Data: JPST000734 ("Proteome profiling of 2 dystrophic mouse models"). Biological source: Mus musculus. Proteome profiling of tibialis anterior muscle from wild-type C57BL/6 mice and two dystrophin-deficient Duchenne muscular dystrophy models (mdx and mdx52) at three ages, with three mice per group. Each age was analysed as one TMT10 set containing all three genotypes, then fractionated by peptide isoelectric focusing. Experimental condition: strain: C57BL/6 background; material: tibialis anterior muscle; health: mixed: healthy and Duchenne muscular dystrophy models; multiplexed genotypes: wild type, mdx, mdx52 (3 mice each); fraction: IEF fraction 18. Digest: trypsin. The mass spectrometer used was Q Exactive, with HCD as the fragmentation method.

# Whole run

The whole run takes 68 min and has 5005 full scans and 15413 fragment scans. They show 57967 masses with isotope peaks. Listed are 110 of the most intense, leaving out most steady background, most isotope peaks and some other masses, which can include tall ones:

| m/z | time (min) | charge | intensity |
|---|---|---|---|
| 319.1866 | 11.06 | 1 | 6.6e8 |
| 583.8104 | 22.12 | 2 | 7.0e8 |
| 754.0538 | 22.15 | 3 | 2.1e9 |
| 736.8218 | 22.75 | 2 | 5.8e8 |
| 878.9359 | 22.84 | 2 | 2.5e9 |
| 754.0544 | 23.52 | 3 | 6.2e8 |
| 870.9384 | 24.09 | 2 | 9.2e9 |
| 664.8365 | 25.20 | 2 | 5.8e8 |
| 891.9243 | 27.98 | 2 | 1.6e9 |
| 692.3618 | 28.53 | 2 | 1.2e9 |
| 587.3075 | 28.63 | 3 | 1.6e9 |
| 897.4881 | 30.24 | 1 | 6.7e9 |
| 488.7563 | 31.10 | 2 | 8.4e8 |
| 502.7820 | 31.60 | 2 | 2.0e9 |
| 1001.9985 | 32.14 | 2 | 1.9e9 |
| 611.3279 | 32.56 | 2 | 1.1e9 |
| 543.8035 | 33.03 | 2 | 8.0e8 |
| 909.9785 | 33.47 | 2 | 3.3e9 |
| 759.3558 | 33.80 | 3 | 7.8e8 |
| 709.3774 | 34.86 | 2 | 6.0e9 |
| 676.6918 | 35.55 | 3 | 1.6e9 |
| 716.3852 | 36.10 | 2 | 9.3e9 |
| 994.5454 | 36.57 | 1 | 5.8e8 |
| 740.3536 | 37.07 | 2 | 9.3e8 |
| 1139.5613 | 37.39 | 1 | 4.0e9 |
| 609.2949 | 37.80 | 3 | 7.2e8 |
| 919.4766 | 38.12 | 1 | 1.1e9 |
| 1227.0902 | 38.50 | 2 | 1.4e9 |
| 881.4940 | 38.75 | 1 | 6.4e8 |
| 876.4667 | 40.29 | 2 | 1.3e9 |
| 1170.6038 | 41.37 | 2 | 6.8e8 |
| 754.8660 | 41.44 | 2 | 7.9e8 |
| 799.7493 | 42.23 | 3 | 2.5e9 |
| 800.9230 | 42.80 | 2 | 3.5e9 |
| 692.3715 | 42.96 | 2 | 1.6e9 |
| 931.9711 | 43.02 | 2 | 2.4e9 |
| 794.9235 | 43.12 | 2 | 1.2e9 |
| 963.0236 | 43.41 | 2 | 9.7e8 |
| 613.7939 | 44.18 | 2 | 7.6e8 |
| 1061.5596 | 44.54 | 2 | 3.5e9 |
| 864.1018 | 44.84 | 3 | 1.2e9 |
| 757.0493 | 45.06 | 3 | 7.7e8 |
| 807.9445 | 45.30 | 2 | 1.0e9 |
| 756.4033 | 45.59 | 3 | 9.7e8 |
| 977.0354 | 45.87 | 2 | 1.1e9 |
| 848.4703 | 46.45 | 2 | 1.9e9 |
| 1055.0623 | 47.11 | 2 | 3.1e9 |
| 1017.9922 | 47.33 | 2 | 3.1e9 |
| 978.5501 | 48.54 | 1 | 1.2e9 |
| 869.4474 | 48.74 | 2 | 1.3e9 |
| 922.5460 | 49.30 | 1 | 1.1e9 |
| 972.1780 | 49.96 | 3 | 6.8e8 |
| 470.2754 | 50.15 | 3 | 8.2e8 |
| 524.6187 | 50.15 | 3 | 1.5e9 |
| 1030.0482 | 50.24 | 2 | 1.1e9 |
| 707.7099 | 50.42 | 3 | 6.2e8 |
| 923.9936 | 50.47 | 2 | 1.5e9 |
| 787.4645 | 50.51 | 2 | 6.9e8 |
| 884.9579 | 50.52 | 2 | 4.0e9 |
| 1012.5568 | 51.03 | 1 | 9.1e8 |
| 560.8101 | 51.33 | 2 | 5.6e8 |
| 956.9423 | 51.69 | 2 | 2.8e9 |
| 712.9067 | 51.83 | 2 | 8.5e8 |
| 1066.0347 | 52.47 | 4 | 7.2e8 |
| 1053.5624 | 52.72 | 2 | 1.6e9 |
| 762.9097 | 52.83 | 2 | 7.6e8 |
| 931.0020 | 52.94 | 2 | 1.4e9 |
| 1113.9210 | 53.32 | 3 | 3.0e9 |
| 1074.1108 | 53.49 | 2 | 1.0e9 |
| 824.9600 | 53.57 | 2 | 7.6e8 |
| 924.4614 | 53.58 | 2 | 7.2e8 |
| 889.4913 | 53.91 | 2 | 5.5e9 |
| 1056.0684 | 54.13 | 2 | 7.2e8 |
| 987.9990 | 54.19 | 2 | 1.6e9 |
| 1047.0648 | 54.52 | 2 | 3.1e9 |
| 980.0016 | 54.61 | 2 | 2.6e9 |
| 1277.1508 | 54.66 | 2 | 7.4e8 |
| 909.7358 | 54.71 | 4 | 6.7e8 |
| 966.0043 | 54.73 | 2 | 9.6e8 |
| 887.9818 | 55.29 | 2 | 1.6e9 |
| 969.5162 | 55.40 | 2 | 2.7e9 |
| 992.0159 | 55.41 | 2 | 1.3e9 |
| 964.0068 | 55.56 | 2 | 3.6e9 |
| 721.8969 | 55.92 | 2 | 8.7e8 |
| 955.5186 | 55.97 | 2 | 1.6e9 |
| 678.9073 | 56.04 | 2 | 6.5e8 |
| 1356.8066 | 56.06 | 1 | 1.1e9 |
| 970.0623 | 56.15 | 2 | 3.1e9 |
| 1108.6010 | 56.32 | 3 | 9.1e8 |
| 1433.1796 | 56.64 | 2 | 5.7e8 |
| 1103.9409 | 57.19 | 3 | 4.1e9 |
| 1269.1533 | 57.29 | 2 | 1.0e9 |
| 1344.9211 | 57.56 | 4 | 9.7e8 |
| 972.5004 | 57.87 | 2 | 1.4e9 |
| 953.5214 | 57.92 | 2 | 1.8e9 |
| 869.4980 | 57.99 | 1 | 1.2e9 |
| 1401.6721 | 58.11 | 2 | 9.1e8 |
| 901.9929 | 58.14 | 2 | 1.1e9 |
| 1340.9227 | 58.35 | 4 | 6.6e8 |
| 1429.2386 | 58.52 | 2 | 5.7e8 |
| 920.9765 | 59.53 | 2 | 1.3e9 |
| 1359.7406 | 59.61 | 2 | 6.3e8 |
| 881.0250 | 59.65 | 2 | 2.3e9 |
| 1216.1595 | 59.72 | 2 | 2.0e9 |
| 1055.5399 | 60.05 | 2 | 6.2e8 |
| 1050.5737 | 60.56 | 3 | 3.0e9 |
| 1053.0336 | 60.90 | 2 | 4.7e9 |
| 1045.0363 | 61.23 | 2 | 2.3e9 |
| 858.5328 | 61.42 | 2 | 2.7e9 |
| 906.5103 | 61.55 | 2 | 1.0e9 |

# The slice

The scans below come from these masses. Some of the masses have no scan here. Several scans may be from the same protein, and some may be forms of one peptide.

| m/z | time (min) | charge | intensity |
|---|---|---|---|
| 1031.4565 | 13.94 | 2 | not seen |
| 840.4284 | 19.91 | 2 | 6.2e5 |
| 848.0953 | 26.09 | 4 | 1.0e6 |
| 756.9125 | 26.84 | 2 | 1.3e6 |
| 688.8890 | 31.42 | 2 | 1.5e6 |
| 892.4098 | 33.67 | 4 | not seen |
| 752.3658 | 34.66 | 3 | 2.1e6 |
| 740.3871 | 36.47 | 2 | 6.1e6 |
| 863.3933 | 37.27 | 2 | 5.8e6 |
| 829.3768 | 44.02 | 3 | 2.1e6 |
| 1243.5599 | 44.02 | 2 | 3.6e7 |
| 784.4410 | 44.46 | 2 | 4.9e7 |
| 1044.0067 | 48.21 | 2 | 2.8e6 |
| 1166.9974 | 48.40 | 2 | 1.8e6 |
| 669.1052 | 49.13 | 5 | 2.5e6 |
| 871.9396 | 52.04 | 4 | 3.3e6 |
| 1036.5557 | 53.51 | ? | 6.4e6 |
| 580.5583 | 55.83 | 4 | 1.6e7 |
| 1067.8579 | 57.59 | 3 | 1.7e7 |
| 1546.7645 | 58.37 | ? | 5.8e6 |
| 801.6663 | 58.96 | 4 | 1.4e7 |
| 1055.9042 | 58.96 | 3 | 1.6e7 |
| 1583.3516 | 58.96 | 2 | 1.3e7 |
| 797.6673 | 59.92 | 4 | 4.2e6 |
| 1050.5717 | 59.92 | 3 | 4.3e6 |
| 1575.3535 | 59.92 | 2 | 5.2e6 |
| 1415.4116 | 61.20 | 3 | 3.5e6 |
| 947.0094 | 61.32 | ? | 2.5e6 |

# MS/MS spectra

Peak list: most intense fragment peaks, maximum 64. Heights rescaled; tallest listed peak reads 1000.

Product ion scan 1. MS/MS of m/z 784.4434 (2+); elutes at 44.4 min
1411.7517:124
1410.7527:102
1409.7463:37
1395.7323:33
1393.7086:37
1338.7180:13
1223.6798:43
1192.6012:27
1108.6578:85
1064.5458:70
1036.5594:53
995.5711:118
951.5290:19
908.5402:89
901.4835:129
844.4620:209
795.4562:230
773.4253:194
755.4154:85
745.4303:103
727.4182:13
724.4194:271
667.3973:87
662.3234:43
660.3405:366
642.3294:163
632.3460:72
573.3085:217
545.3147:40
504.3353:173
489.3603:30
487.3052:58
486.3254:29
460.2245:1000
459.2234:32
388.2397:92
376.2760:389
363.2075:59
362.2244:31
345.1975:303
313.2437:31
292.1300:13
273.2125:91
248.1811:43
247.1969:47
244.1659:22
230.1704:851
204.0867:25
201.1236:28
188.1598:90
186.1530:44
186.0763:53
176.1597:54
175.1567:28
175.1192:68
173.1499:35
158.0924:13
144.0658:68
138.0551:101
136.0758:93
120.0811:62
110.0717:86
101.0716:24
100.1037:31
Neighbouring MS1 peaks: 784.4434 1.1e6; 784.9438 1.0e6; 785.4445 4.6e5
Peptide: [+229.1629]-DDLSLAGYQK[+229.1629]
Posterior probability: 99%
Ion assignments:
y1	376.2760
y2	504.3353
y3	667.3973
y4	724.4194
y5	795.4562
y6	908.5402
y7	995.5711
y8	1108.6578
y9	1223.6798
b1	345.1975
b2	460.2245
b3	573.3085
b4	660.3405
b5	773.4253
b6	844.4620
b7	901.4835
b8	1064.5458
b9	1192.6012
y2-H2O	486.3254
y2-NH3	487.3052
b4-H2O	642.3294
b5-H2O	755.4154
a3	545.3147
a4	632.3460
a5	745.4303
int(LS)	201.1236
int(YQ)	292.1300
immonium Q	101.0716
immonium Y	136.0758
cleaved tag	230.1704

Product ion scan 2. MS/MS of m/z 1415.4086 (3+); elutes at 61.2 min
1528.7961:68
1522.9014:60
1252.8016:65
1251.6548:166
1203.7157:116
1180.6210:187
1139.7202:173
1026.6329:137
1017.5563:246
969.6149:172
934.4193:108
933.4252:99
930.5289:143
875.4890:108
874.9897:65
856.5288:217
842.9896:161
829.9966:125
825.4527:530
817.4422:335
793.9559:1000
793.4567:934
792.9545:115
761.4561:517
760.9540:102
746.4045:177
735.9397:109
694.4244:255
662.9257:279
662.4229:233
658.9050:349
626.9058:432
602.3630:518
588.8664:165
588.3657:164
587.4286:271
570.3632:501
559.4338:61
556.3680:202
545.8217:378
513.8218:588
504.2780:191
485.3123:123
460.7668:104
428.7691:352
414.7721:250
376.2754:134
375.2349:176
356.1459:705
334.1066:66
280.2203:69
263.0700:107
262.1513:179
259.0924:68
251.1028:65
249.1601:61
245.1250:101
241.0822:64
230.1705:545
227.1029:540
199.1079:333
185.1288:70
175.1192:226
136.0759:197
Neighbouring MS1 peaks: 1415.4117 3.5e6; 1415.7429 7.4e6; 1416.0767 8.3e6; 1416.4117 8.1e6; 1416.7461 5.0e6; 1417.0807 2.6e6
Peptide: [+229.1629]-K[+229.1629]M[+15.9949]GELGLLAM[+15.9949]DVPEELSGAGLDYLAYSIALEEISR
Posterior probability: 99%
Ion assignments:
y1	175.1192
y2	262.1513
y3	375.2349
y4	504.2780
y6	746.4045
y7	817.4422
y8	930.5289
y9	1017.5563
y10	1180.6210
y11	1251.6548
b1	587.4286
b4(2+)	460.7668
b6(2+)	545.8217
b7	1203.7157
b7(2+)	602.3630
b8(2+)	658.9050
b9(2+)	694.4244
b11(2+)	825.4527
b12(2+)	874.9897
y2-NH3	245.1250
b4-CH4SO	856.5288
b5-CH4SO	969.6149
b6-CH4SO	1026.6329
b7-CH4SO	1139.7202
b8-CH4SO	1252.8016
a1	559.4338
int(M[+15.9949]GE)	334.1066
int(PEE)	356.1459
immonium Y	136.0759
cleaved tag	230.1705
b12(2+)+i	875.4890

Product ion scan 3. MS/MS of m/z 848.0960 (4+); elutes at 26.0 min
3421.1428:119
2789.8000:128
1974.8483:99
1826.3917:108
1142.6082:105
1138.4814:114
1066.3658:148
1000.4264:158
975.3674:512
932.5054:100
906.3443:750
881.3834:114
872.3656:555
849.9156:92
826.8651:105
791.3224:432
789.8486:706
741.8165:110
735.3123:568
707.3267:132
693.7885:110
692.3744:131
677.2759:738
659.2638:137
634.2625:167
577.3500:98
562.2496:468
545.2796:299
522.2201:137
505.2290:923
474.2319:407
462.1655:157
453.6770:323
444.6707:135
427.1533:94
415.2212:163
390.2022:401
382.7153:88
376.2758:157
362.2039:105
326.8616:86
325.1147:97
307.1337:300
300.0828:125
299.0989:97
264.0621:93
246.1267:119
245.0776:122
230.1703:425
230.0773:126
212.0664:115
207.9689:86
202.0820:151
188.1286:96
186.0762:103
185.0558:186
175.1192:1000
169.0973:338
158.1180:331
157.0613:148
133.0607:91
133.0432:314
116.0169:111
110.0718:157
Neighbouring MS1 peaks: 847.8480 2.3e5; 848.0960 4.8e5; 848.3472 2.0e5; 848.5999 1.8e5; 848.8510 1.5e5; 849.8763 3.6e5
Peptide: [+229.1629]-C[+57.0215]DGDNDC[+57.0215]LDNSDEAPALC[+57.0215]HQHTC[+57.0215]PSDR isolated at M+1
Posterior probability: 98%
Ion assignments:
y1	175.1192
y4	474.2319
y5	634.2625
y6	735.3123
y7	872.3656
y8	1000.4264
y13(2+)	789.8486
b1	390.2022
b2	505.2290
b3	562.2496
b4	677.2759
b5	791.3224
b6	906.3443
y15-NH3(2+)	881.3834
b4-H2O	659.2638
a1	362.2039
int(AP)	169.0973
int(NS)	202.0820
int(DN)	230.0773
int(DE)	245.0776
int(PALC[+57.0215]HQ)	707.3267
immonium H	110.0718
immonium C(cam)	133.0432
cleaved tag	230.1703

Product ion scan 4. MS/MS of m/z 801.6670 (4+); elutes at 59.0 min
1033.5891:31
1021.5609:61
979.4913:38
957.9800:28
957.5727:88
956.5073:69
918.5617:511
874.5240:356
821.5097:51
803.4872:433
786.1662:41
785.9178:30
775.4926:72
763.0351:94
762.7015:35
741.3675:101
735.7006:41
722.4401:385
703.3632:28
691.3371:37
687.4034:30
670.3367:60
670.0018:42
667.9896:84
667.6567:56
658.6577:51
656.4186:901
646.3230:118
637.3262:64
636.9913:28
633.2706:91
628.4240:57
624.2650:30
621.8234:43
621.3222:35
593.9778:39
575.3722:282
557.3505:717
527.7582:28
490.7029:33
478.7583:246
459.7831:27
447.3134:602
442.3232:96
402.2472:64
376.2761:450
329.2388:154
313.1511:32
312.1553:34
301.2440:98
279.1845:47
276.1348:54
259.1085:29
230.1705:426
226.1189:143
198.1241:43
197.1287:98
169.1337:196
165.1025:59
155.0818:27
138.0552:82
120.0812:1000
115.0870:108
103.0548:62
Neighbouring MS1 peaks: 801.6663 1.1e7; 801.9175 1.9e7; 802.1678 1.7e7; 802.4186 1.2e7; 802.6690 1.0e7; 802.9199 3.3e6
Peptide: [+229.1629]-VIDVFAM[+15.9949]PQSGTGVSVEAVDPVFQAK[+229.1629] + a calcium ion in place of two protons (+37.947 Da) (site open)
Posterior probability: 90%
Ion assignments:
y1	376.2761
y2	447.3134
y3	575.3722
y4	722.4401
y5	821.5097
y6	918.5617
y6(2+)	459.7831
y9(2+)	621.3222
y17(2+)	979.4913
y24(4+)	691.3371
b1	329.2388
b2	442.3232
b3	557.3505
b4	656.4186
b5	803.4872
b6	874.5240
b7	1021.5609
y7-NH3(2+)	527.7582
a1	301.2440
a4	628.4240
a5	775.4926
int(PV-CO)	169.1337
int(PV)	197.1287
int(PQ-CO)	198.1241
int(PQ)	226.1189
int(FQ)	276.1348
int(PQS)	313.1511
immonium F	120.0812
cleaved tag	230.1705
y9(2+)+i	621.8234

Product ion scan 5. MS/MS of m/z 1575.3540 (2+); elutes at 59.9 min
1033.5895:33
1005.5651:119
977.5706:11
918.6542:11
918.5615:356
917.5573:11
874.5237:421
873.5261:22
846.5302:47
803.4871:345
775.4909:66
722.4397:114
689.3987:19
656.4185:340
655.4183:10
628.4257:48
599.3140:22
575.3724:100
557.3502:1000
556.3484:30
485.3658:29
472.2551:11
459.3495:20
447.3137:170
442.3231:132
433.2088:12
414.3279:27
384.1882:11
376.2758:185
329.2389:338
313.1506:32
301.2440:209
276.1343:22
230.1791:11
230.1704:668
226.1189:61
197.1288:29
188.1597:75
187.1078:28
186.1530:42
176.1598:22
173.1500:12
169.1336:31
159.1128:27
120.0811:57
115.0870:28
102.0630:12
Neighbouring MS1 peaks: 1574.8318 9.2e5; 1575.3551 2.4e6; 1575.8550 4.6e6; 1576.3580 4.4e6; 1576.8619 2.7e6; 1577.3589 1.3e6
Against scan 4, the neutral mass is about 53.95 Da lighter. Shared peaks include scan 4's b4, b5, b6, y1, y2, y3, y4 and y6.
Peptide: [+229.1629]-VIDVFAMPQSGTGVSVEAVDPVFQAK[+229.1629]
Posterior probability: 99%
Ion assignments:
y1	376.2758
y2	447.3137
y3	575.3724
y4	722.4397
y6	918.5615
y7	1033.5895
b1	329.2389
b2	442.3231
b3	557.3502
b4	656.4185
b5	803.4871
b6	874.5237
b7	1005.5651
a1	301.2440
a2	414.3279
a4	628.4257
a5	775.4909
a6	846.5302
a7	977.5706
int(VS-CO)	159.1128
int(PV-CO)	169.1336
int(VS)	187.1078
int(PV)	197.1288
int(PQ)	226.1189
int(FQ)	276.1343
int(PQS)	313.1506
int(DVFA)	433.2088
int(PVFQ)	472.2551
immonium F	120.0811
cleaved tag	230.1704

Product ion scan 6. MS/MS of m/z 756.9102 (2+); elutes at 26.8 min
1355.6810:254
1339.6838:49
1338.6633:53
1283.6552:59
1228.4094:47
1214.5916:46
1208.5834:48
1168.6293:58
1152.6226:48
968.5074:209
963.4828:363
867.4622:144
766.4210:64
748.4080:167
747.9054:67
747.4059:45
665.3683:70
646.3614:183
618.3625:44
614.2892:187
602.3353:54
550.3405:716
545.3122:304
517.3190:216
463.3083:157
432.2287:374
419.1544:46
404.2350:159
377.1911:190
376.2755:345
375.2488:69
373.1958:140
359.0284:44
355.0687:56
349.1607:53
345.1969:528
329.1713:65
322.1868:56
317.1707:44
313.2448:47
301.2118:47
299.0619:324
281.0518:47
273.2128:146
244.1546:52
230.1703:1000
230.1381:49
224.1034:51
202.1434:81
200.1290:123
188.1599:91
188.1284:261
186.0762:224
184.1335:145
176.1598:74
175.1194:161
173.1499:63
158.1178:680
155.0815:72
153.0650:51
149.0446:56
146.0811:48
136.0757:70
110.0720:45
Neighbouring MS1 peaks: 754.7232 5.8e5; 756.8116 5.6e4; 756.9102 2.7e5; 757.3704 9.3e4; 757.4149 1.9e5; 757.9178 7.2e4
Peptide: [+229.1629]-DSLTTTDSSK[+229.1629]
Posterior probability: 99%
Ion assignments:
y1	376.2755
y2	463.3083
y3	550.3405
y4	665.3683
y5	766.4210
y6	867.4622
y7	968.5074
y9	1168.6293
b1	345.1969
b2	432.2287
b3	545.3122
b4	646.3614
b5	747.4059
b7	963.4828
a2	404.2350
a3	517.3190
a4	618.3625
parent-H2O(2+)	747.9054
cleaved tag	230.1703

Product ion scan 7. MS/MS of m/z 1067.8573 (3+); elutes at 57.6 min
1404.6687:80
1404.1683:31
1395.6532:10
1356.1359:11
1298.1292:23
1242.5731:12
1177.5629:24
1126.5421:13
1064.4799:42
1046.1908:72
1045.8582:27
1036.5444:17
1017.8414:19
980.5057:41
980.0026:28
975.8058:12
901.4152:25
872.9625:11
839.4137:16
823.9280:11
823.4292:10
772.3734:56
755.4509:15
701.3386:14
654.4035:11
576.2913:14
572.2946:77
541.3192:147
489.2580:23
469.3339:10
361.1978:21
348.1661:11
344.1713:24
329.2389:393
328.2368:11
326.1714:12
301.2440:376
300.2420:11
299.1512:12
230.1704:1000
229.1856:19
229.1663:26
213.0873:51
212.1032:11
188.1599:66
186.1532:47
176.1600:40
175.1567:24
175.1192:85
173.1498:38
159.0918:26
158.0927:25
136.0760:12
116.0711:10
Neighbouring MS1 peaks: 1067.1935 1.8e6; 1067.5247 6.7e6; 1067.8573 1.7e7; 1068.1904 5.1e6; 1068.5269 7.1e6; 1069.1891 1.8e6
Peptide: [+229.1629]-VPDITECK[+229.1629]EGDVLCIYEAEM[+15.9949]QWR
Posterior probability: 90%
Ion assignments:
y1	175.1192
y2	361.1978
y3	489.2580
b1	329.2389
b3	541.3192
b4	654.4035
b5	755.4509
b11(2+)	823.4292
b12(2+)	872.9625
y1-NH3	158.0927
y2-NH3	344.1713
y4-CH4SO	572.2946
y5-CH4SO	701.3386
y6-CH4SO	772.3734
y7-CH4SO	901.4152
y8-CH4SO	1064.4799
y9-CH4SO	1177.5629
a1	301.2440
int(PDI)	326.1714
immonium Y	136.0760
immonium W	159.0918
cleaved tag	230.1704
b11(2+)+i	823.9280

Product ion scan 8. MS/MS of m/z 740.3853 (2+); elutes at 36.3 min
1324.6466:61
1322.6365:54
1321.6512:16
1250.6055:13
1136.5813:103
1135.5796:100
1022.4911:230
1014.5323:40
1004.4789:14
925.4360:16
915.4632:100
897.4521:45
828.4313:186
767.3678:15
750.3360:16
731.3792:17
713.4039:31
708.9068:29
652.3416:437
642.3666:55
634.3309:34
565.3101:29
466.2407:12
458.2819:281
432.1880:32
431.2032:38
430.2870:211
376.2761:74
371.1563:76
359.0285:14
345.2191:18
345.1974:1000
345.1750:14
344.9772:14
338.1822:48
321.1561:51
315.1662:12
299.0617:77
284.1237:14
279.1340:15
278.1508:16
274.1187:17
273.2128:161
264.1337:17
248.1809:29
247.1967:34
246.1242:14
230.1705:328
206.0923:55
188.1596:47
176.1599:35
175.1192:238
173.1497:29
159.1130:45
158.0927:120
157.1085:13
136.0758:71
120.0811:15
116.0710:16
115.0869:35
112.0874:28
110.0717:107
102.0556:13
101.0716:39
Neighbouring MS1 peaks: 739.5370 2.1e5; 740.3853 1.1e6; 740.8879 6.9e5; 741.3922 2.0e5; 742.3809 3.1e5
Peptide: [+229.1629]-DLPSADSVQYR
Posterior probability: 99%
Ion assignments:
y1	175.1192
y2	338.1822
y3	466.2407
y4	565.3101
y5	652.3416
y6	767.3678
y8	925.4360
y9	1022.4911
y10	1135.5796
b1	345.1974
b2	458.2819
b4	642.3666
b5	713.4039
b6	828.4313
b7	915.4632
b8	1014.5323
y1-H2O	157.1085
y1-NH3	158.0927
y2-NH3	321.1561
y5-H2O	634.3309
y6-NH3	750.3360
y9-H2O	1004.4789
b7-H2O	897.4521
a2	430.2870
parent-H2O(2+)	731.3792
int(SVQ)	315.1662
int(PSAD)	371.1563
immonium Q	101.0716
immonium R-NH3	112.0874
immonium Y	136.0758
cleaved tag	230.1705
y10+i	1136.5813

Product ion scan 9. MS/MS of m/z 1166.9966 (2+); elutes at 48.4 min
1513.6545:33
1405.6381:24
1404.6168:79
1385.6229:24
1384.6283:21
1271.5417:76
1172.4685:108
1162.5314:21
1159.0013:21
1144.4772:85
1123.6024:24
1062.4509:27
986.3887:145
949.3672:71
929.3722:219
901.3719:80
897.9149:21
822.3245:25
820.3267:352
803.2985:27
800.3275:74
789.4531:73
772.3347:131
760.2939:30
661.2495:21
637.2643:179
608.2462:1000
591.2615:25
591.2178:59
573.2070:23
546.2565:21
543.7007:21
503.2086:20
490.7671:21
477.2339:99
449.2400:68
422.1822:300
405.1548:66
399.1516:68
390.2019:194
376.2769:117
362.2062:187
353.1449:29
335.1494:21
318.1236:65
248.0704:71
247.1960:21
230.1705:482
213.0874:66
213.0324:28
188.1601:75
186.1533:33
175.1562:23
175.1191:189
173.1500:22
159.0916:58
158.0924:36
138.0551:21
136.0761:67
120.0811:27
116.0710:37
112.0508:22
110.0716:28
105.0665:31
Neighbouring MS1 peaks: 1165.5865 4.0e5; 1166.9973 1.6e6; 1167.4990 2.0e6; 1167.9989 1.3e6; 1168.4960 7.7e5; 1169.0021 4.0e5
Peptide: [+229.1629]-C[+57.0215]SC[+57.0215]YEGWVLEPDGESC[+57.0215]R
Posterior probability: 99%
Ion assignments:
y1	175.1191
y2	335.1494
y3	422.1822
y5	608.2462
y7	820.3267
y8	949.3672
y9	1062.4509
y12	1404.6168
b1	390.2019
b2	477.2339
b3	637.2643
b4	800.3275
b5	929.3722
b6	986.3887
b7	1172.4685
b8	1271.5417
b9	1384.6283
b10	1513.6545
y1-NH3	158.0924
y2-NH3	318.1236
y3-NH3	405.1548
y5-NH3	591.2178
y7-NH3	803.2985
a1	362.2062
a2	449.2400
a4	772.3347
a5	901.3719
a7	1144.4772
int(PD)	213.0874
int(SC[+57.0215])	248.0704
int(EPDG)	399.1516
immonium Y	136.0761
immonium W	159.0916
cleaved tag	230.1705
b9+i	1385.6229

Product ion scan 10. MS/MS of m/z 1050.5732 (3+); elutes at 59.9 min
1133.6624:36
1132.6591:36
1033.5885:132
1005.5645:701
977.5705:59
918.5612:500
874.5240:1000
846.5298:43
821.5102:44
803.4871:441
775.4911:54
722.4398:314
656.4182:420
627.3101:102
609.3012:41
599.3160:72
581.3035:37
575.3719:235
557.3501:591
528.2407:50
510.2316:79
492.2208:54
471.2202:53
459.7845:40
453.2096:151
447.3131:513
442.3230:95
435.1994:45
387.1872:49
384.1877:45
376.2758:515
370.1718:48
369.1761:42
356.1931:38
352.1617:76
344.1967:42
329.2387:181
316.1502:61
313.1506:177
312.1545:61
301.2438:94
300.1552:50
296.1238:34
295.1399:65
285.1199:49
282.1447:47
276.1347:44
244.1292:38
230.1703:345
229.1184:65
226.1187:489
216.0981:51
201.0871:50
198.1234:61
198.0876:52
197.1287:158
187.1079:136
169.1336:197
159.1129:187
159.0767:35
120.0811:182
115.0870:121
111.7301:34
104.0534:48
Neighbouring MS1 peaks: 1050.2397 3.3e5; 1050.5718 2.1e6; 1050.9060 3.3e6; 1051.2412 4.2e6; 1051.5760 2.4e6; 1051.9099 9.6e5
The same neutral mass as scan 5, at another charge and at about the same time. The peaks in common include scan 5's b6, b7, y1, y2, y3, y4, y6 and y7.
Peptide: [+229.1629]-VIDVFAMPQSGTGVSVEAVDPVFQAK[+229.1629]
Posterior probability: 99%
Ion assignments:
y1	376.2758
y2	447.3131
y3	575.3719
y4	722.4398
y5	821.5102
y6	918.5612
y6(2+)	459.7845
y7	1033.5885
y8	1132.6591
b1	329.2387
b2	442.3230
b3	557.3501
b4	656.4182
b5	803.4871
b6	874.5240
b7	1005.5645
a1	301.2438
a5	775.4911
a6	846.5298
a7	977.5705
int(GT)	159.0767
int(VS-CO)	159.1129
int(PV-CO)	169.1336
int(VS)	187.1079
int(PV)	197.1287
int(QS-H2O)	198.0876
int(PQ-CO)	198.1234
int(EA)	201.0871
int(QS)	216.0981
int(PQ)	226.1187
int(ID)	229.1184
int(GVS)	244.1292
int(FQ)	276.1347
int(VEA-H2O)	282.1447
int(PQS-H2O)	295.1399
int(VEA)	300.1552
int(VDP)	312.1545
int(PQS)	313.1506
int(SVE)	316.1502
int(PVF)	344.1967
int(PQSG)	370.1718
int(SVEA)	387.1872
int(PQSGT)	471.2202
int(PQSGTG)	528.2407
immonium M	104.0534
immonium F	120.0811
cleaved tag	230.1703
y8+i	1133.6624

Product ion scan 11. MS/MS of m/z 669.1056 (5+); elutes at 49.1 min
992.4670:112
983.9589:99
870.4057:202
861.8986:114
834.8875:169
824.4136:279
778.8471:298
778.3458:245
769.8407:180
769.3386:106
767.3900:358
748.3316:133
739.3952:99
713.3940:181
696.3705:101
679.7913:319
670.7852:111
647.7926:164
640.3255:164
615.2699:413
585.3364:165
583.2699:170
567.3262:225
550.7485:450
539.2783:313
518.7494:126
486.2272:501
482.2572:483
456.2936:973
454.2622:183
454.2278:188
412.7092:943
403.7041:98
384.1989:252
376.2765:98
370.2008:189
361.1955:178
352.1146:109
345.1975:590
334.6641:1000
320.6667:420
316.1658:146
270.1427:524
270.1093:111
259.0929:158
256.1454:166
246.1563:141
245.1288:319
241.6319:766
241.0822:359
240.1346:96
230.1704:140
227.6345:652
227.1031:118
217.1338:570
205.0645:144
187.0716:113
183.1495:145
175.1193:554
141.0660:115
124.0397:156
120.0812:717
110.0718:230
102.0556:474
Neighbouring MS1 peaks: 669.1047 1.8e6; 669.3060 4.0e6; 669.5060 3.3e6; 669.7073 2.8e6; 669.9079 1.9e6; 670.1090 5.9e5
Peptide: [+229.1629]-DHGEVGM[+15.9949]EEEPFALGAEASNFQQEPIAR and a calcium ion in place of two protons (+37.947 Da), position not fixed by the fragments
Posterior probability: 90%
Ion assignments:
y1	175.1193
y2	246.1563
y4	456.2936
y5	585.3364
y6	713.3940
y14(2+)	778.3458
y15(2+)	834.8875
y16(2+)	870.4057
y18(2+)	992.4670
b1	345.1975
b2	482.2572
b2(2+)	241.6319
b3	539.2783
b3(2+)	270.1427
b4(2+)	334.6641
b5	767.3900
b5(2+)	384.1989
b6	824.4136
b6(2+)	412.7092
b7(2+)	486.2272
b8(2+)	550.7485
b9(2+)	615.2699
b10(2+)	679.7913
y5-H2O	567.3262
y6-NH3	696.3705
y14-H2O(2+)	769.3386
y16-NH3(2+)	861.8986
y18-NH3(2+)	983.9589
b6-H2O(2+)	403.7041
b10-H2O(2+)	670.7852
a2	454.2622
a5	739.3952
int(GE)	187.0716
int(GM[+15.9949])	205.0645
int(PF-CO)	217.1338
int(EP)	227.1031
int(EE-H2O)	241.0822
int(PF)	245.1288
int(EE)	259.0929
int(PFA)	316.1658
immonium E	102.0556
immonium H	110.0718
immonium F	120.0812
cleaved tag	230.1704
y14-H2O(2+)+i	769.8407
y14(2+)+i	778.8471

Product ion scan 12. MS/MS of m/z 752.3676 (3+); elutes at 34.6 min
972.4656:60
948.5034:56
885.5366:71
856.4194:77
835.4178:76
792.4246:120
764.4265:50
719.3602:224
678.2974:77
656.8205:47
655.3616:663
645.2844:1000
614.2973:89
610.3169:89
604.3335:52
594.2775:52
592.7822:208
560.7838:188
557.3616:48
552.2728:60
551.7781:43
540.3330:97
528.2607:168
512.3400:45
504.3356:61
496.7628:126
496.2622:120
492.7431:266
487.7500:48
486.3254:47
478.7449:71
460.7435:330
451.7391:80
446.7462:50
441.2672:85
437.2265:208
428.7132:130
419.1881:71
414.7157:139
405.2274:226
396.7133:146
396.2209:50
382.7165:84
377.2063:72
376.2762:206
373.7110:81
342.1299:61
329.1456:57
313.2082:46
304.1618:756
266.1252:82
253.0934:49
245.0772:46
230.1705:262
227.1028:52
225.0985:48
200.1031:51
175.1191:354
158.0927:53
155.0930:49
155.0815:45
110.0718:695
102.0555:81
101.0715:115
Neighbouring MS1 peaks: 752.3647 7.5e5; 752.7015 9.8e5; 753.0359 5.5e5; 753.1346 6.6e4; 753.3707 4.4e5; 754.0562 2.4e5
Peptide: [+229.1629]-M[+15.9949]AGVDHQAEVIVDPEDER
Posterior probability: 99%
Ion assignments:
y1	175.1191
y2	304.1618
y3	419.1881
y5	645.2844
y8	972.4656
b1	377.2063
b4	604.3335
b5	719.3602
b6	856.4194
b6(2+)	428.7132
b7(2+)	492.7431
b8(2+)	528.2607
b9(2+)	592.7822
y1-NH3	158.0927
b3-CH4SO	441.2672
b4-CH4SO	540.3330
b5-CH4SO	655.3616
b6-CH4SO	792.4246
int(QA)	200.1031
int(DH-CO)	225.0985
int(PE)	227.1028
int(ED)	245.0772
int(DH)	253.0934
int(HQ)	266.1252
int(QAE)	329.1456
int(DPE)	342.1299
immonium Q	101.0715
immonium E	102.0555
immonium H	110.0718
cleaved tag	230.1705

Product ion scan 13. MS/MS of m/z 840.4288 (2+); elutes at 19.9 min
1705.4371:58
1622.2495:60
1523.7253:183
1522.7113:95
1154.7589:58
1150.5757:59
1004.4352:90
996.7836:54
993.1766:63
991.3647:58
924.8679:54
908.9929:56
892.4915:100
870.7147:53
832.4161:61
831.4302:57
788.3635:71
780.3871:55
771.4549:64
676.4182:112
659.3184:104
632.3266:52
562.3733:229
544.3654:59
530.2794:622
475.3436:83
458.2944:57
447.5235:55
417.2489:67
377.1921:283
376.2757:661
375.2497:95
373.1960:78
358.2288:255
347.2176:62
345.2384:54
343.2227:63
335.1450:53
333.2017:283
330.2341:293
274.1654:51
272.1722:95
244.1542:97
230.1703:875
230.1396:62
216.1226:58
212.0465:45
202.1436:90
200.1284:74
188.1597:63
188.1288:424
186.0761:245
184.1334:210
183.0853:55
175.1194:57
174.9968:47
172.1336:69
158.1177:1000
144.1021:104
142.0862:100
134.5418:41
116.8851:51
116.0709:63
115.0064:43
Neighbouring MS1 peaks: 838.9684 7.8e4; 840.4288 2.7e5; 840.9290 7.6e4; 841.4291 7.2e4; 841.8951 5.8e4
Peptide: [+229.1629]-QGDEESENSVK[+229.1629]
Posterior probability: 99%
Ion assignments:
y1	376.2757
y2	475.3436
y3	562.3733
y4	676.4182
y6	892.4915
y8	1150.5757
b1	358.2288
b3	530.2794
b4	659.3184
b5	788.3635
b7	1004.4352
y3-H2O	544.3654
a1	330.2341
cleaved tag	230.1703

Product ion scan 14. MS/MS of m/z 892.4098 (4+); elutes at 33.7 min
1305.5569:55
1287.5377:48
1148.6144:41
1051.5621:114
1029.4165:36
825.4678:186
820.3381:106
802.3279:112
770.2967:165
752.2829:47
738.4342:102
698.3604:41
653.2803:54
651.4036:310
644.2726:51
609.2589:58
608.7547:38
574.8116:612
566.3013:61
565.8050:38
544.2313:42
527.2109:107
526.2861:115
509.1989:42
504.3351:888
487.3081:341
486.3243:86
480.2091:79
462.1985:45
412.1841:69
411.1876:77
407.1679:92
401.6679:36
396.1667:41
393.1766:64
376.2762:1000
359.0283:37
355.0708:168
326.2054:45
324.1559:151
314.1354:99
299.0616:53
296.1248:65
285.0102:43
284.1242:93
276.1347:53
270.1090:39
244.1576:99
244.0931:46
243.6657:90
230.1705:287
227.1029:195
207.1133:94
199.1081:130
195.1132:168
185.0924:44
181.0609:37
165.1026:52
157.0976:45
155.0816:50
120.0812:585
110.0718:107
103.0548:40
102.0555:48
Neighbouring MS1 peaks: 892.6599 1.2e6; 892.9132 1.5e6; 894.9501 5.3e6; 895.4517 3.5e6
Peptide: EFHHGPDPTDTAPGEQDQDVASSPPESSFQK[+229.1629]
Posterior probability: 90%
Ion assignments:
y1	376.2762
y2	504.3351
y3	651.4036
y3(2+)	326.2054
y4	738.4342
y5	825.4678
y7	1051.5621
y7(2+)	526.2861
y8	1148.6144
y8(2+)	574.8116
b7	820.3381
b12	1305.5569
b12(2+)	653.2803
y2-H2O	486.3243
y2-NH3	487.3081
y2-NH3(2+)	244.1576
y8-H2O(2+)	565.8050
y8-NH3(2+)	566.3013
b3-H2O	396.1667
b7-H2O	802.3279
b7-H2O(2+)	401.6679
b11-H2O(2+)	608.7547
b12-H2O	1287.5377
b12-H2O(2+)	644.2726
b19-NH3(2+)	1029.4165
a1	102.0555
int(GP)	155.0816
int(SP-CO)	157.0976
int(SP)	185.0924
int(PP)	195.1132
int(PT)	199.1081
int(PE)	227.1029
int(QD)	244.0931
int(GPD)	270.1090
int(FQ)	276.1347
int(PGE)	284.1242
int(DPT-H2O)	296.1248
int(DPT)	314.1354
int(PPE)	324.1559
int(HGPD)	407.1679
int(PDPT)	411.1876
int(PGEQ)	412.1841
int(PGEQD)	527.2109
immonium H	110.0718
immonium F	120.0812
cleaved tag	230.1705

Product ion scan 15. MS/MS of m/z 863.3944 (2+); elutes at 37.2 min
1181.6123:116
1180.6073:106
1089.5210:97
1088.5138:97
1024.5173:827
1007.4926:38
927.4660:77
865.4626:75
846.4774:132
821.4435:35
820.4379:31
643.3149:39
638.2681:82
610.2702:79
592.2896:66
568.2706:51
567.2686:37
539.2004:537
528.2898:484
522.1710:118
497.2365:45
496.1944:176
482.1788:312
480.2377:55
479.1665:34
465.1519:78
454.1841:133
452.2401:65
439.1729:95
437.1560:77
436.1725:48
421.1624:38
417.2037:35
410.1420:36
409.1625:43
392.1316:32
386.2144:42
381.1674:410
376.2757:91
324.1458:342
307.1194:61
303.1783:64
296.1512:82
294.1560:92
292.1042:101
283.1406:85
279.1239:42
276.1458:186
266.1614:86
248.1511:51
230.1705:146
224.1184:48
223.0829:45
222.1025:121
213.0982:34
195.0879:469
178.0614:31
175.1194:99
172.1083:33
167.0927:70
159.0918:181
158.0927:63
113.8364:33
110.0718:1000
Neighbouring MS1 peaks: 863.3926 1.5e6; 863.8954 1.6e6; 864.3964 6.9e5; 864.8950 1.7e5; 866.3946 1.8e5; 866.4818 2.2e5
Peptide: none found

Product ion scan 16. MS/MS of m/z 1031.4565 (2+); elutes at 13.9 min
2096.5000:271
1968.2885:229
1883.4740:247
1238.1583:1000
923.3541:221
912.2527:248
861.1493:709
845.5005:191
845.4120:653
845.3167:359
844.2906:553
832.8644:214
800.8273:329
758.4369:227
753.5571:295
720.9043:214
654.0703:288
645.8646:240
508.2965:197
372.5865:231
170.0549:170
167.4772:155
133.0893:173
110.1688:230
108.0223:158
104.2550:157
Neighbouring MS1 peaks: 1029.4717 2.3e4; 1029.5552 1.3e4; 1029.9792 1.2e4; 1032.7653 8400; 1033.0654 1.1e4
Peptide: unassigned

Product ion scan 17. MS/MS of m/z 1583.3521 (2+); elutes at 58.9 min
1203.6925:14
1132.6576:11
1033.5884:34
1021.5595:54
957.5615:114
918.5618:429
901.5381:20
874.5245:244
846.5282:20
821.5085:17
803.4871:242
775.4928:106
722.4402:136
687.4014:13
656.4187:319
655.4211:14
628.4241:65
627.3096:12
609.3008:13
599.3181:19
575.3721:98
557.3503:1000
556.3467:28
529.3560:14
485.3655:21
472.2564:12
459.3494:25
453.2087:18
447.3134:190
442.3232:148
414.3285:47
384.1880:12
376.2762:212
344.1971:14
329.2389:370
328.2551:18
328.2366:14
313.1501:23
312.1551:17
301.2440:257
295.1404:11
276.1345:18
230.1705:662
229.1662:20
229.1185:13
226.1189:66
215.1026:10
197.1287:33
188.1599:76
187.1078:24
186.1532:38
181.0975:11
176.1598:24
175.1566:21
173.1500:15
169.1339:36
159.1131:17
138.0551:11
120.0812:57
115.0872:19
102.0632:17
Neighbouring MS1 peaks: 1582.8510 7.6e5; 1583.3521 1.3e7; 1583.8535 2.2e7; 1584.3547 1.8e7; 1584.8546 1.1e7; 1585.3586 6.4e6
Against scan 10, this peptide measures about 15.99 Da heavier. The peaks in common include scan 10's y1, y2, y3, y4, y5, y6, y7 and y8. Moved by the same mass: scan 10's b7 to 1021.5595.
Peptide: [+229.1629]-VIDVFAM[+15.9949]PQSGTGVSVEAVDPVFQAK[+229.1629]
Posterior probability: 99%
Ion assignments:
y1	376.2762
y2	447.3134
y3	575.3721
y4	722.4402
y5	821.5085
y6	918.5618
y7	1033.5884
y8	1132.6576
y9	1203.6925
b1	329.2389
b2	442.3232
b3	557.3503
b4	656.4187
b5	803.4871
b6	874.5245
b7	1021.5595
y6-NH3	901.5381
b7-CH4SO	957.5615
a1	301.2440
a2	414.3285
a3	529.3560
a4	628.4241
a5	775.4928
a6	846.5282
int(VS-CO)	159.1131
int(PV-CO)	169.1339
int(VS)	187.1078
int(PV)	197.1287
int(DV)	215.1026
int(PQ)	226.1189
int(ID)	229.1185
int(FQ)	276.1345
int(PQS-H2O)	295.1404
int(VDP)	312.1551
int(PQS)	313.1501
int(PVF)	344.1971
int(PVFQ)	472.2564
immonium F	120.0812
cleaved tag	230.1705

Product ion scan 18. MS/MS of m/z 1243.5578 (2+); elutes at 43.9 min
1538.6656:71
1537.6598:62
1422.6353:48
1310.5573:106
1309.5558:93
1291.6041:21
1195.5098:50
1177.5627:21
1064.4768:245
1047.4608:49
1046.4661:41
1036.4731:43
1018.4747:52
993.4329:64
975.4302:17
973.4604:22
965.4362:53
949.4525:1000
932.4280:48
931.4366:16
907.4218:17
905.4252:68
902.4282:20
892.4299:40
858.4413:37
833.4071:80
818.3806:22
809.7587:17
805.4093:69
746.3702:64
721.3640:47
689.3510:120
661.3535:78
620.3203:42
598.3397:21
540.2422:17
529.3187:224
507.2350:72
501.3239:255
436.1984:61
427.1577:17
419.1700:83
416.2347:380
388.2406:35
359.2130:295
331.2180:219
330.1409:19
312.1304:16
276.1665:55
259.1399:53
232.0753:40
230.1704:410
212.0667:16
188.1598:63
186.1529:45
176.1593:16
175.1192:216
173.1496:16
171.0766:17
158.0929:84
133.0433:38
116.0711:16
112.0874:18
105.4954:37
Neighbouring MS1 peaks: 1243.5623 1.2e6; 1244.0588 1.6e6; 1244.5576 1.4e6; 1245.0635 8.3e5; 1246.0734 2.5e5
Peptide: [+229.1629]-EGIC[+57.0215]GSC[+57.0215]AMNIN[+0.9840]GGNTLAC[+57.0215]TR
Posterior probability: 99%
Ion assignments:
y1	175.1192
y2	276.1665
y3	436.1984
y4	507.2350
y5	620.3203
y6	721.3640
y8	892.4299
y9	949.4525
y11	1177.5627
y12	1291.6041
b1	359.2130
b2	416.2347
b3	529.3187
b4	689.3510
b5	746.3702
b6	833.4071
b7	993.4329
b8	1064.4768
b9	1195.5098
b10	1309.5558
b11	1422.6353
b12	1537.6598
y1-NH3	158.0929
y2-NH3	259.1399
y3-NH3	419.1700
y7-NH3	818.3806
y9-H2O	931.4366
y9-NH3	932.4280
y10-NH3	1047.4608
b7-H2O	975.4302
b8-H2O	1046.4661
a1	331.2180
a2	388.2406
a3	501.3239
a4	661.3535
a6	805.4093
a7	965.4362
a8	1036.4731
int(C[+57.0215]A)	232.0753
int(GGNT)	330.1409
immonium R-NH3	112.0874
immonium C(cam)	133.0433
cleaved tag	230.1704
b10+i	1310.5573
b12+i	1538.6656

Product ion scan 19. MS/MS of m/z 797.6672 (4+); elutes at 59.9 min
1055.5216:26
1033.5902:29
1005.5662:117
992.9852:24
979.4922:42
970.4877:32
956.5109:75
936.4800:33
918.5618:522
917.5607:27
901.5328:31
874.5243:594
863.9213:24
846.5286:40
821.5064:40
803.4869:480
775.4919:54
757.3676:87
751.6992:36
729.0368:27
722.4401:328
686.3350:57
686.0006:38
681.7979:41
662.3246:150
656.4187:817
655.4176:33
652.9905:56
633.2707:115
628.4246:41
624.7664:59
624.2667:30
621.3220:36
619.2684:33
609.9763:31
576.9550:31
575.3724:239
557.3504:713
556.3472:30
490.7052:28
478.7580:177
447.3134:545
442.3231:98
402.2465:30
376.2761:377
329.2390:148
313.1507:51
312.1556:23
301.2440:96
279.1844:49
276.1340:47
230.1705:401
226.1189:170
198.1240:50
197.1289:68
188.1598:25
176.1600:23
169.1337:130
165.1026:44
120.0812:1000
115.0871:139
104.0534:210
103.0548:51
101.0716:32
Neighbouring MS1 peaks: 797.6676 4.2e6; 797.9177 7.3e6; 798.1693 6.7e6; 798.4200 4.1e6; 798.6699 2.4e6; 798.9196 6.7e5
Against scan 4, this peptide measures about 16.00 Da lighter. The peaks in common include that scan's y1, y2, y3, y4, y5, y6, y9(2+) and y17(2+). Shifted by that mass: scan 4's b7 to 1005.5662.
Peptide: [+229.1629]-VIDVFAMPQSGTGVSVEAVDPVFQAK[+229.1629] with a calcium ion in place of two protons (+37.947 Da) (unlocalised)
Posterior probability: 90%
Ion assignments:
y1	376.2761
y2	447.3134
y3	575.3724
y4	722.4401
y5	821.5064
y6	918.5618
y9(2+)	621.3220
y17(2+)	979.4922
b1	329.2390
b2	442.3231
b3	557.3504
b4	656.4187
b5	803.4869
b6	874.5243
b7	1005.5662
y6-NH3	901.5328
y17-H2O(2+)	970.4877
a1	301.2440
a4	628.4246
a5	775.4919
a6	846.5286
int(PV-CO)	169.1337
int(PV)	197.1289
int(PQ-CO)	198.1240
int(PQ)	226.1189
int(FQ)	276.1340
int(PQS)	313.1507
immonium Q	101.0716
immonium M	104.0534
immonium F	120.0812
cleaved tag	230.1705

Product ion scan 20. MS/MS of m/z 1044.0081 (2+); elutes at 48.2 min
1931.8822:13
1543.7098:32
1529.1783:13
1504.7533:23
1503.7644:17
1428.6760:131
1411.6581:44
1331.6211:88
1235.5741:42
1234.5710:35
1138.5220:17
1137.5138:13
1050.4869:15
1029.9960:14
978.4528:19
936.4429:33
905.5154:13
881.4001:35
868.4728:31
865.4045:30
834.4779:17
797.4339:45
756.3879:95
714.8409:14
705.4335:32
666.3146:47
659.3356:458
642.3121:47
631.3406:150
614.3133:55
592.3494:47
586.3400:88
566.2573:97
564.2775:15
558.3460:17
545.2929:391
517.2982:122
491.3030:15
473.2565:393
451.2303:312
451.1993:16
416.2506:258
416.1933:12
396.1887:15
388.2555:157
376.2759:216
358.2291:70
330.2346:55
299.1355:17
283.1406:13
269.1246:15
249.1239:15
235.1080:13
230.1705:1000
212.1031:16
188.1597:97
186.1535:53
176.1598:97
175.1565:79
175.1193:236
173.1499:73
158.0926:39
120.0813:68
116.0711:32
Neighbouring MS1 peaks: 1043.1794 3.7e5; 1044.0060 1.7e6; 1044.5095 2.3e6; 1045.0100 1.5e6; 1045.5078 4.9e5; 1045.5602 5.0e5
Peptide: [+229.1629]-WENPPPSNAGLEDFER
Posterior probability: 99%
Ion assignments:
y1	175.1193
y3	451.2303
y4	566.2573
y7	865.4045
y8	936.4429
y9	1050.4869
y10	1137.5138
y11	1234.5710
y12	1331.6211
y12(2+)	666.3146
y13	1428.6760
y13(2+)	714.8409
b1	416.2506
b2	545.2929
b3	659.3356
b4	756.3879
y1-NH3	158.0926
y13-NH3	1411.6581
b3-NH3	642.3121
a1	388.2555
a2	517.2982
a3	631.3406
int(NP)	212.1031
int(PSN)	299.1355
int(PPSN)	396.1887
int(PPPSNA)	564.2775
immonium F	120.0813
cleaved tag	230.1705
y10+i	1138.5220
y11+i	1235.5741

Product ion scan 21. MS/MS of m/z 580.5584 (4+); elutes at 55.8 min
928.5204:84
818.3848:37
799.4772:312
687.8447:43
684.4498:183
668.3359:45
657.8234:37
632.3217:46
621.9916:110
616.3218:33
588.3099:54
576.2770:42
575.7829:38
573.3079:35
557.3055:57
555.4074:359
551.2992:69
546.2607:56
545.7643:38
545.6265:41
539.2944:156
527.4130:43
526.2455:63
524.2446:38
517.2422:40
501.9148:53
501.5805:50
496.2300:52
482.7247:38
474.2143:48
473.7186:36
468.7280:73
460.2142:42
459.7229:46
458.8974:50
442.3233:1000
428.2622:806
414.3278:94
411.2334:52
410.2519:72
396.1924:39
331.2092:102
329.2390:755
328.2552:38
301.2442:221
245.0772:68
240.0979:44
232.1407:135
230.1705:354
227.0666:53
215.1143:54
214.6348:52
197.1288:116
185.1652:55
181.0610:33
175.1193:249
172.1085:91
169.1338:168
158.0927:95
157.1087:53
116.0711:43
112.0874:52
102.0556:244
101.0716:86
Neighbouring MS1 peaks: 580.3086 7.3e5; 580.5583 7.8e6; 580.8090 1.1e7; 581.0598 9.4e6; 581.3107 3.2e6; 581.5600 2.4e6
Peptide: [+229.1629]-VIIEDEQLVLGASQEPVGR plus a calcium ion in place of two protons (+37.947 Da), site not determined
Posterior probability: 90%
Ion assignments:
y1	175.1193
y2	232.1407
y3	331.2092
y4	428.2622
y4(2+)	214.6348
y10(2+)	526.2455
y11(2+)	575.7829
y12(2+)	632.3217
y15(2+)	818.3848
b1	329.2390
b2	442.3233
b3	555.4074
b4	684.4498
b5	799.4772
b6	928.5204
y1-H2O	157.1087
y1-NH3	158.0927
y2-NH3	215.1143
y4-H2O	410.2519
y4-NH3	411.2334
y10-H2O(2+)	517.2422
y13-NH3(2+)	687.8447
a1	301.2442
a2	414.3278
a3	527.4130
int(PV-CO)	169.1338
int(PV)	197.1288
int(ED-H2O)	227.0666
int(ED)	245.0772
immonium Q	101.0716
immonium E	102.0556
immonium R-NH3	112.0874
cleaved tag	230.1705

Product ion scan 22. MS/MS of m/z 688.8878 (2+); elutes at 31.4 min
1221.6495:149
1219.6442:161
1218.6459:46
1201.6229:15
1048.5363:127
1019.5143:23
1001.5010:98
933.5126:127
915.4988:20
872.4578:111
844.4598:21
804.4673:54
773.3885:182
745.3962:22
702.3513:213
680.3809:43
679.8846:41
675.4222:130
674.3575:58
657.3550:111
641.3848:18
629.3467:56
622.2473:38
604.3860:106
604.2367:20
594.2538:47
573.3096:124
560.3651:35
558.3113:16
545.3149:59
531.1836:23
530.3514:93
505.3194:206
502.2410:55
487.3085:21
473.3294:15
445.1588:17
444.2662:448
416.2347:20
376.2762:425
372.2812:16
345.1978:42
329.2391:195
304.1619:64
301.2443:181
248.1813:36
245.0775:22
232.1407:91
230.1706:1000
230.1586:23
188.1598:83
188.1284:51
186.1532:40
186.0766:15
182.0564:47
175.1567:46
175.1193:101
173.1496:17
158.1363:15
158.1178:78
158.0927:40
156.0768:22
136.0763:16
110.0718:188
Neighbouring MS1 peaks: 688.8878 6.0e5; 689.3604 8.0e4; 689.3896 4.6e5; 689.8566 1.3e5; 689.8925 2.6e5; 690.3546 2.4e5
Peptide: [+229.1629]-VDEEAVEK[+229.1629]
Posterior probability: 99%
Ion assignments:
y1	376.2762
y2	505.3194
y3	604.3860
y4	675.4222
y5	804.4673
y6	933.5126
y7	1048.5363
b1	329.2391
b2	444.2662
b3	573.3096
b4	702.3513
b5	773.3885
b6	872.4578
b7	1001.5010
y2-H2O	487.3085
y6-H2O	915.4988
a1	301.2443
a3	545.3149
a4	674.3575
a5	745.3962
a6	844.4598
parent-H2O(2+)	679.8846
parent-NH3(2+)	680.3809
int(DE)	245.0775
int(DEEA)	445.1588
cleaved tag	230.1706

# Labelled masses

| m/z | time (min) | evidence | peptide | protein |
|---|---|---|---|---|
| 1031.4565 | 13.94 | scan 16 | not assigned | - |
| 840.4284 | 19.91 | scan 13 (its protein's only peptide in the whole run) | [+229.1629]-QGDEESENSVK[+229.1629] | Adcy9 (rests on one peptide) |
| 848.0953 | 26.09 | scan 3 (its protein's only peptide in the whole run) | [+229.1629]-C[+57.0215]DGDNDC[+57.0215]LDNSDEAPALC[+57.0215]HQHTC[+57.0215]PSDR isolated at M+1 | Lrp1 (rests on one peptide) |
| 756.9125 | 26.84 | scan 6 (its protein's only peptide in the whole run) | [+229.1629]-DSLTTTDSSK[+229.1629] | Pcm1 (rests on one peptide) |
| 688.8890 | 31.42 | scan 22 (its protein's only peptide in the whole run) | [+229.1629]-VDEEAVEK[+229.1629] | Baz1b (rests on one peptide) |
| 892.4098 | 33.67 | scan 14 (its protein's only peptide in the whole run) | EFHHGPDPTDTAPGEQDQDVASSPPESSFQK[+229.1629] | Erp44 (rests on one peptide) |
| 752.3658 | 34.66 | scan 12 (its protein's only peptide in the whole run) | [+229.1629]-M[+15.9949]AGVDHQAEVIVDPEDER | Bysl (rests on one peptide) |
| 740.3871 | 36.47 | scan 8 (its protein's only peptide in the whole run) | [+229.1629]-DLPSADSVQYR | Nup205 (rests on one peptide) |
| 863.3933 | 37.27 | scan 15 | not assigned | - |
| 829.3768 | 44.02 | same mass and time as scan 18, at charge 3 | [+229.1629]-EGIC[+57.0215]GSC[+57.0215]AMNIN[+0.9840]GGNTLAC[+57.0215]TR | Sdhb |
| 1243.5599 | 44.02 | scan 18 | [+229.1629]-EGIC[+57.0215]GSC[+57.0215]AMNIN[+0.9840]GGNTLAC[+57.0215]TR | Sdhb |
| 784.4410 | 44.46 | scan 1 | [+229.1629]-DDLSLAGYQK[+229.1629] | Twf2 (or a close relative) |
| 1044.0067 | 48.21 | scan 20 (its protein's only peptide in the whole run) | [+229.1629]-WENPPPSNAGLEDFER | Prkacb (rests on one peptide) |
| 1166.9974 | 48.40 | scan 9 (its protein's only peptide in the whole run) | [+229.1629]-C[+57.0215]SC[+57.0215]YEGWVLEPDGESC[+57.0215]R | Lrp1 (rests on one peptide) |
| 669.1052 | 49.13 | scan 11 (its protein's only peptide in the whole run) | [+229.1629]-DHGEVGM[+15.9949]EEEPFALGAEASNFQQEPIAR with a calcium ion in place of two protons (+37.947 Da) (unlocalised) | Synpo (rests on one peptide) |
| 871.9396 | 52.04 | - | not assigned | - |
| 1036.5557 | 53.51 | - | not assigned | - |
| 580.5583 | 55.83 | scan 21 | [+229.1629]-VIIEDEQLVLGASQEPVGR plus a calcium ion in place of two protons (+37.947 Da), site not determined | Twf2 (or a close relative) |
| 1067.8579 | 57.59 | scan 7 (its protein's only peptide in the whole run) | [+229.1629]-VPDITECK[+229.1629]EGDVLCIYEAEM[+15.9949]QWR | Ndufb10 (rests on one peptide) |
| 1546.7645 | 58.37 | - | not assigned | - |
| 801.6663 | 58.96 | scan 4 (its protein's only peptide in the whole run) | [+229.1629]-VIDVFAM[+15.9949]PQSGTGVSVEAVDPVFQAK[+229.1629] with a calcium ion in place of two protons (+37.947 Da) (unlocalised) | Psmd14 (rests on one peptide) |
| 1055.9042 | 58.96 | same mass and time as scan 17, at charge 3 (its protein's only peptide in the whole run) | [+229.1629]-VIDVFAM[+15.9949]PQSGTGVSVEAVDPVFQAK[+229.1629] | Psmd14 (rests on one peptide) |
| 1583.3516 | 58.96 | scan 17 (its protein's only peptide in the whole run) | [+229.1629]-VIDVFAM[+15.9949]PQSGTGVSVEAVDPVFQAK[+229.1629] | Psmd14 (rests on one peptide) |
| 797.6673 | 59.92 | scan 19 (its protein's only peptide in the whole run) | [+229.1629]-VIDVFAMPQSGTGVSVEAVDPVFQAK[+229.1629], carrying a calcium ion in place of two protons (+37.947 Da) at an undetermined site | Psmd14 (rests on one peptide) |
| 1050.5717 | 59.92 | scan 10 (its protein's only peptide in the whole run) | [+229.1629]-VIDVFAMPQSGTGVSVEAVDPVFQAK[+229.1629] | Psmd14 (rests on one peptide) |
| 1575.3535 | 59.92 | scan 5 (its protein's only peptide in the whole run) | [+229.1629]-VIDVFAMPQSGTGVSVEAVDPVFQAK[+229.1629] | Psmd14 (rests on one peptide) |
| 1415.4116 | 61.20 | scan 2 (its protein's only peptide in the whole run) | [+229.1629]-K[+229.1629]M[+15.9949]GELGLLAM[+15.9949]DVPEELSGAGLDYLAYSIALEEISR | Acads (rests on one peptide) |
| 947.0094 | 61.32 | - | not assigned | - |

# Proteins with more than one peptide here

- Scans 1 and 21: 2 peptides of Isoform 2 of Twinfilin-2 (Twf2, Q9Z0P5-2). These scans cover residues 28-46 and 125-134 of its 347 residues. Each could also come from a close relative.
- Scans 3 and 9: 2 peptides of Prolow-density lipoprotein receptor-related protein 1 (Lrp1, Q91ZX7). These scans cover residues 874-900 and 1247-1263 of its 4545 residues.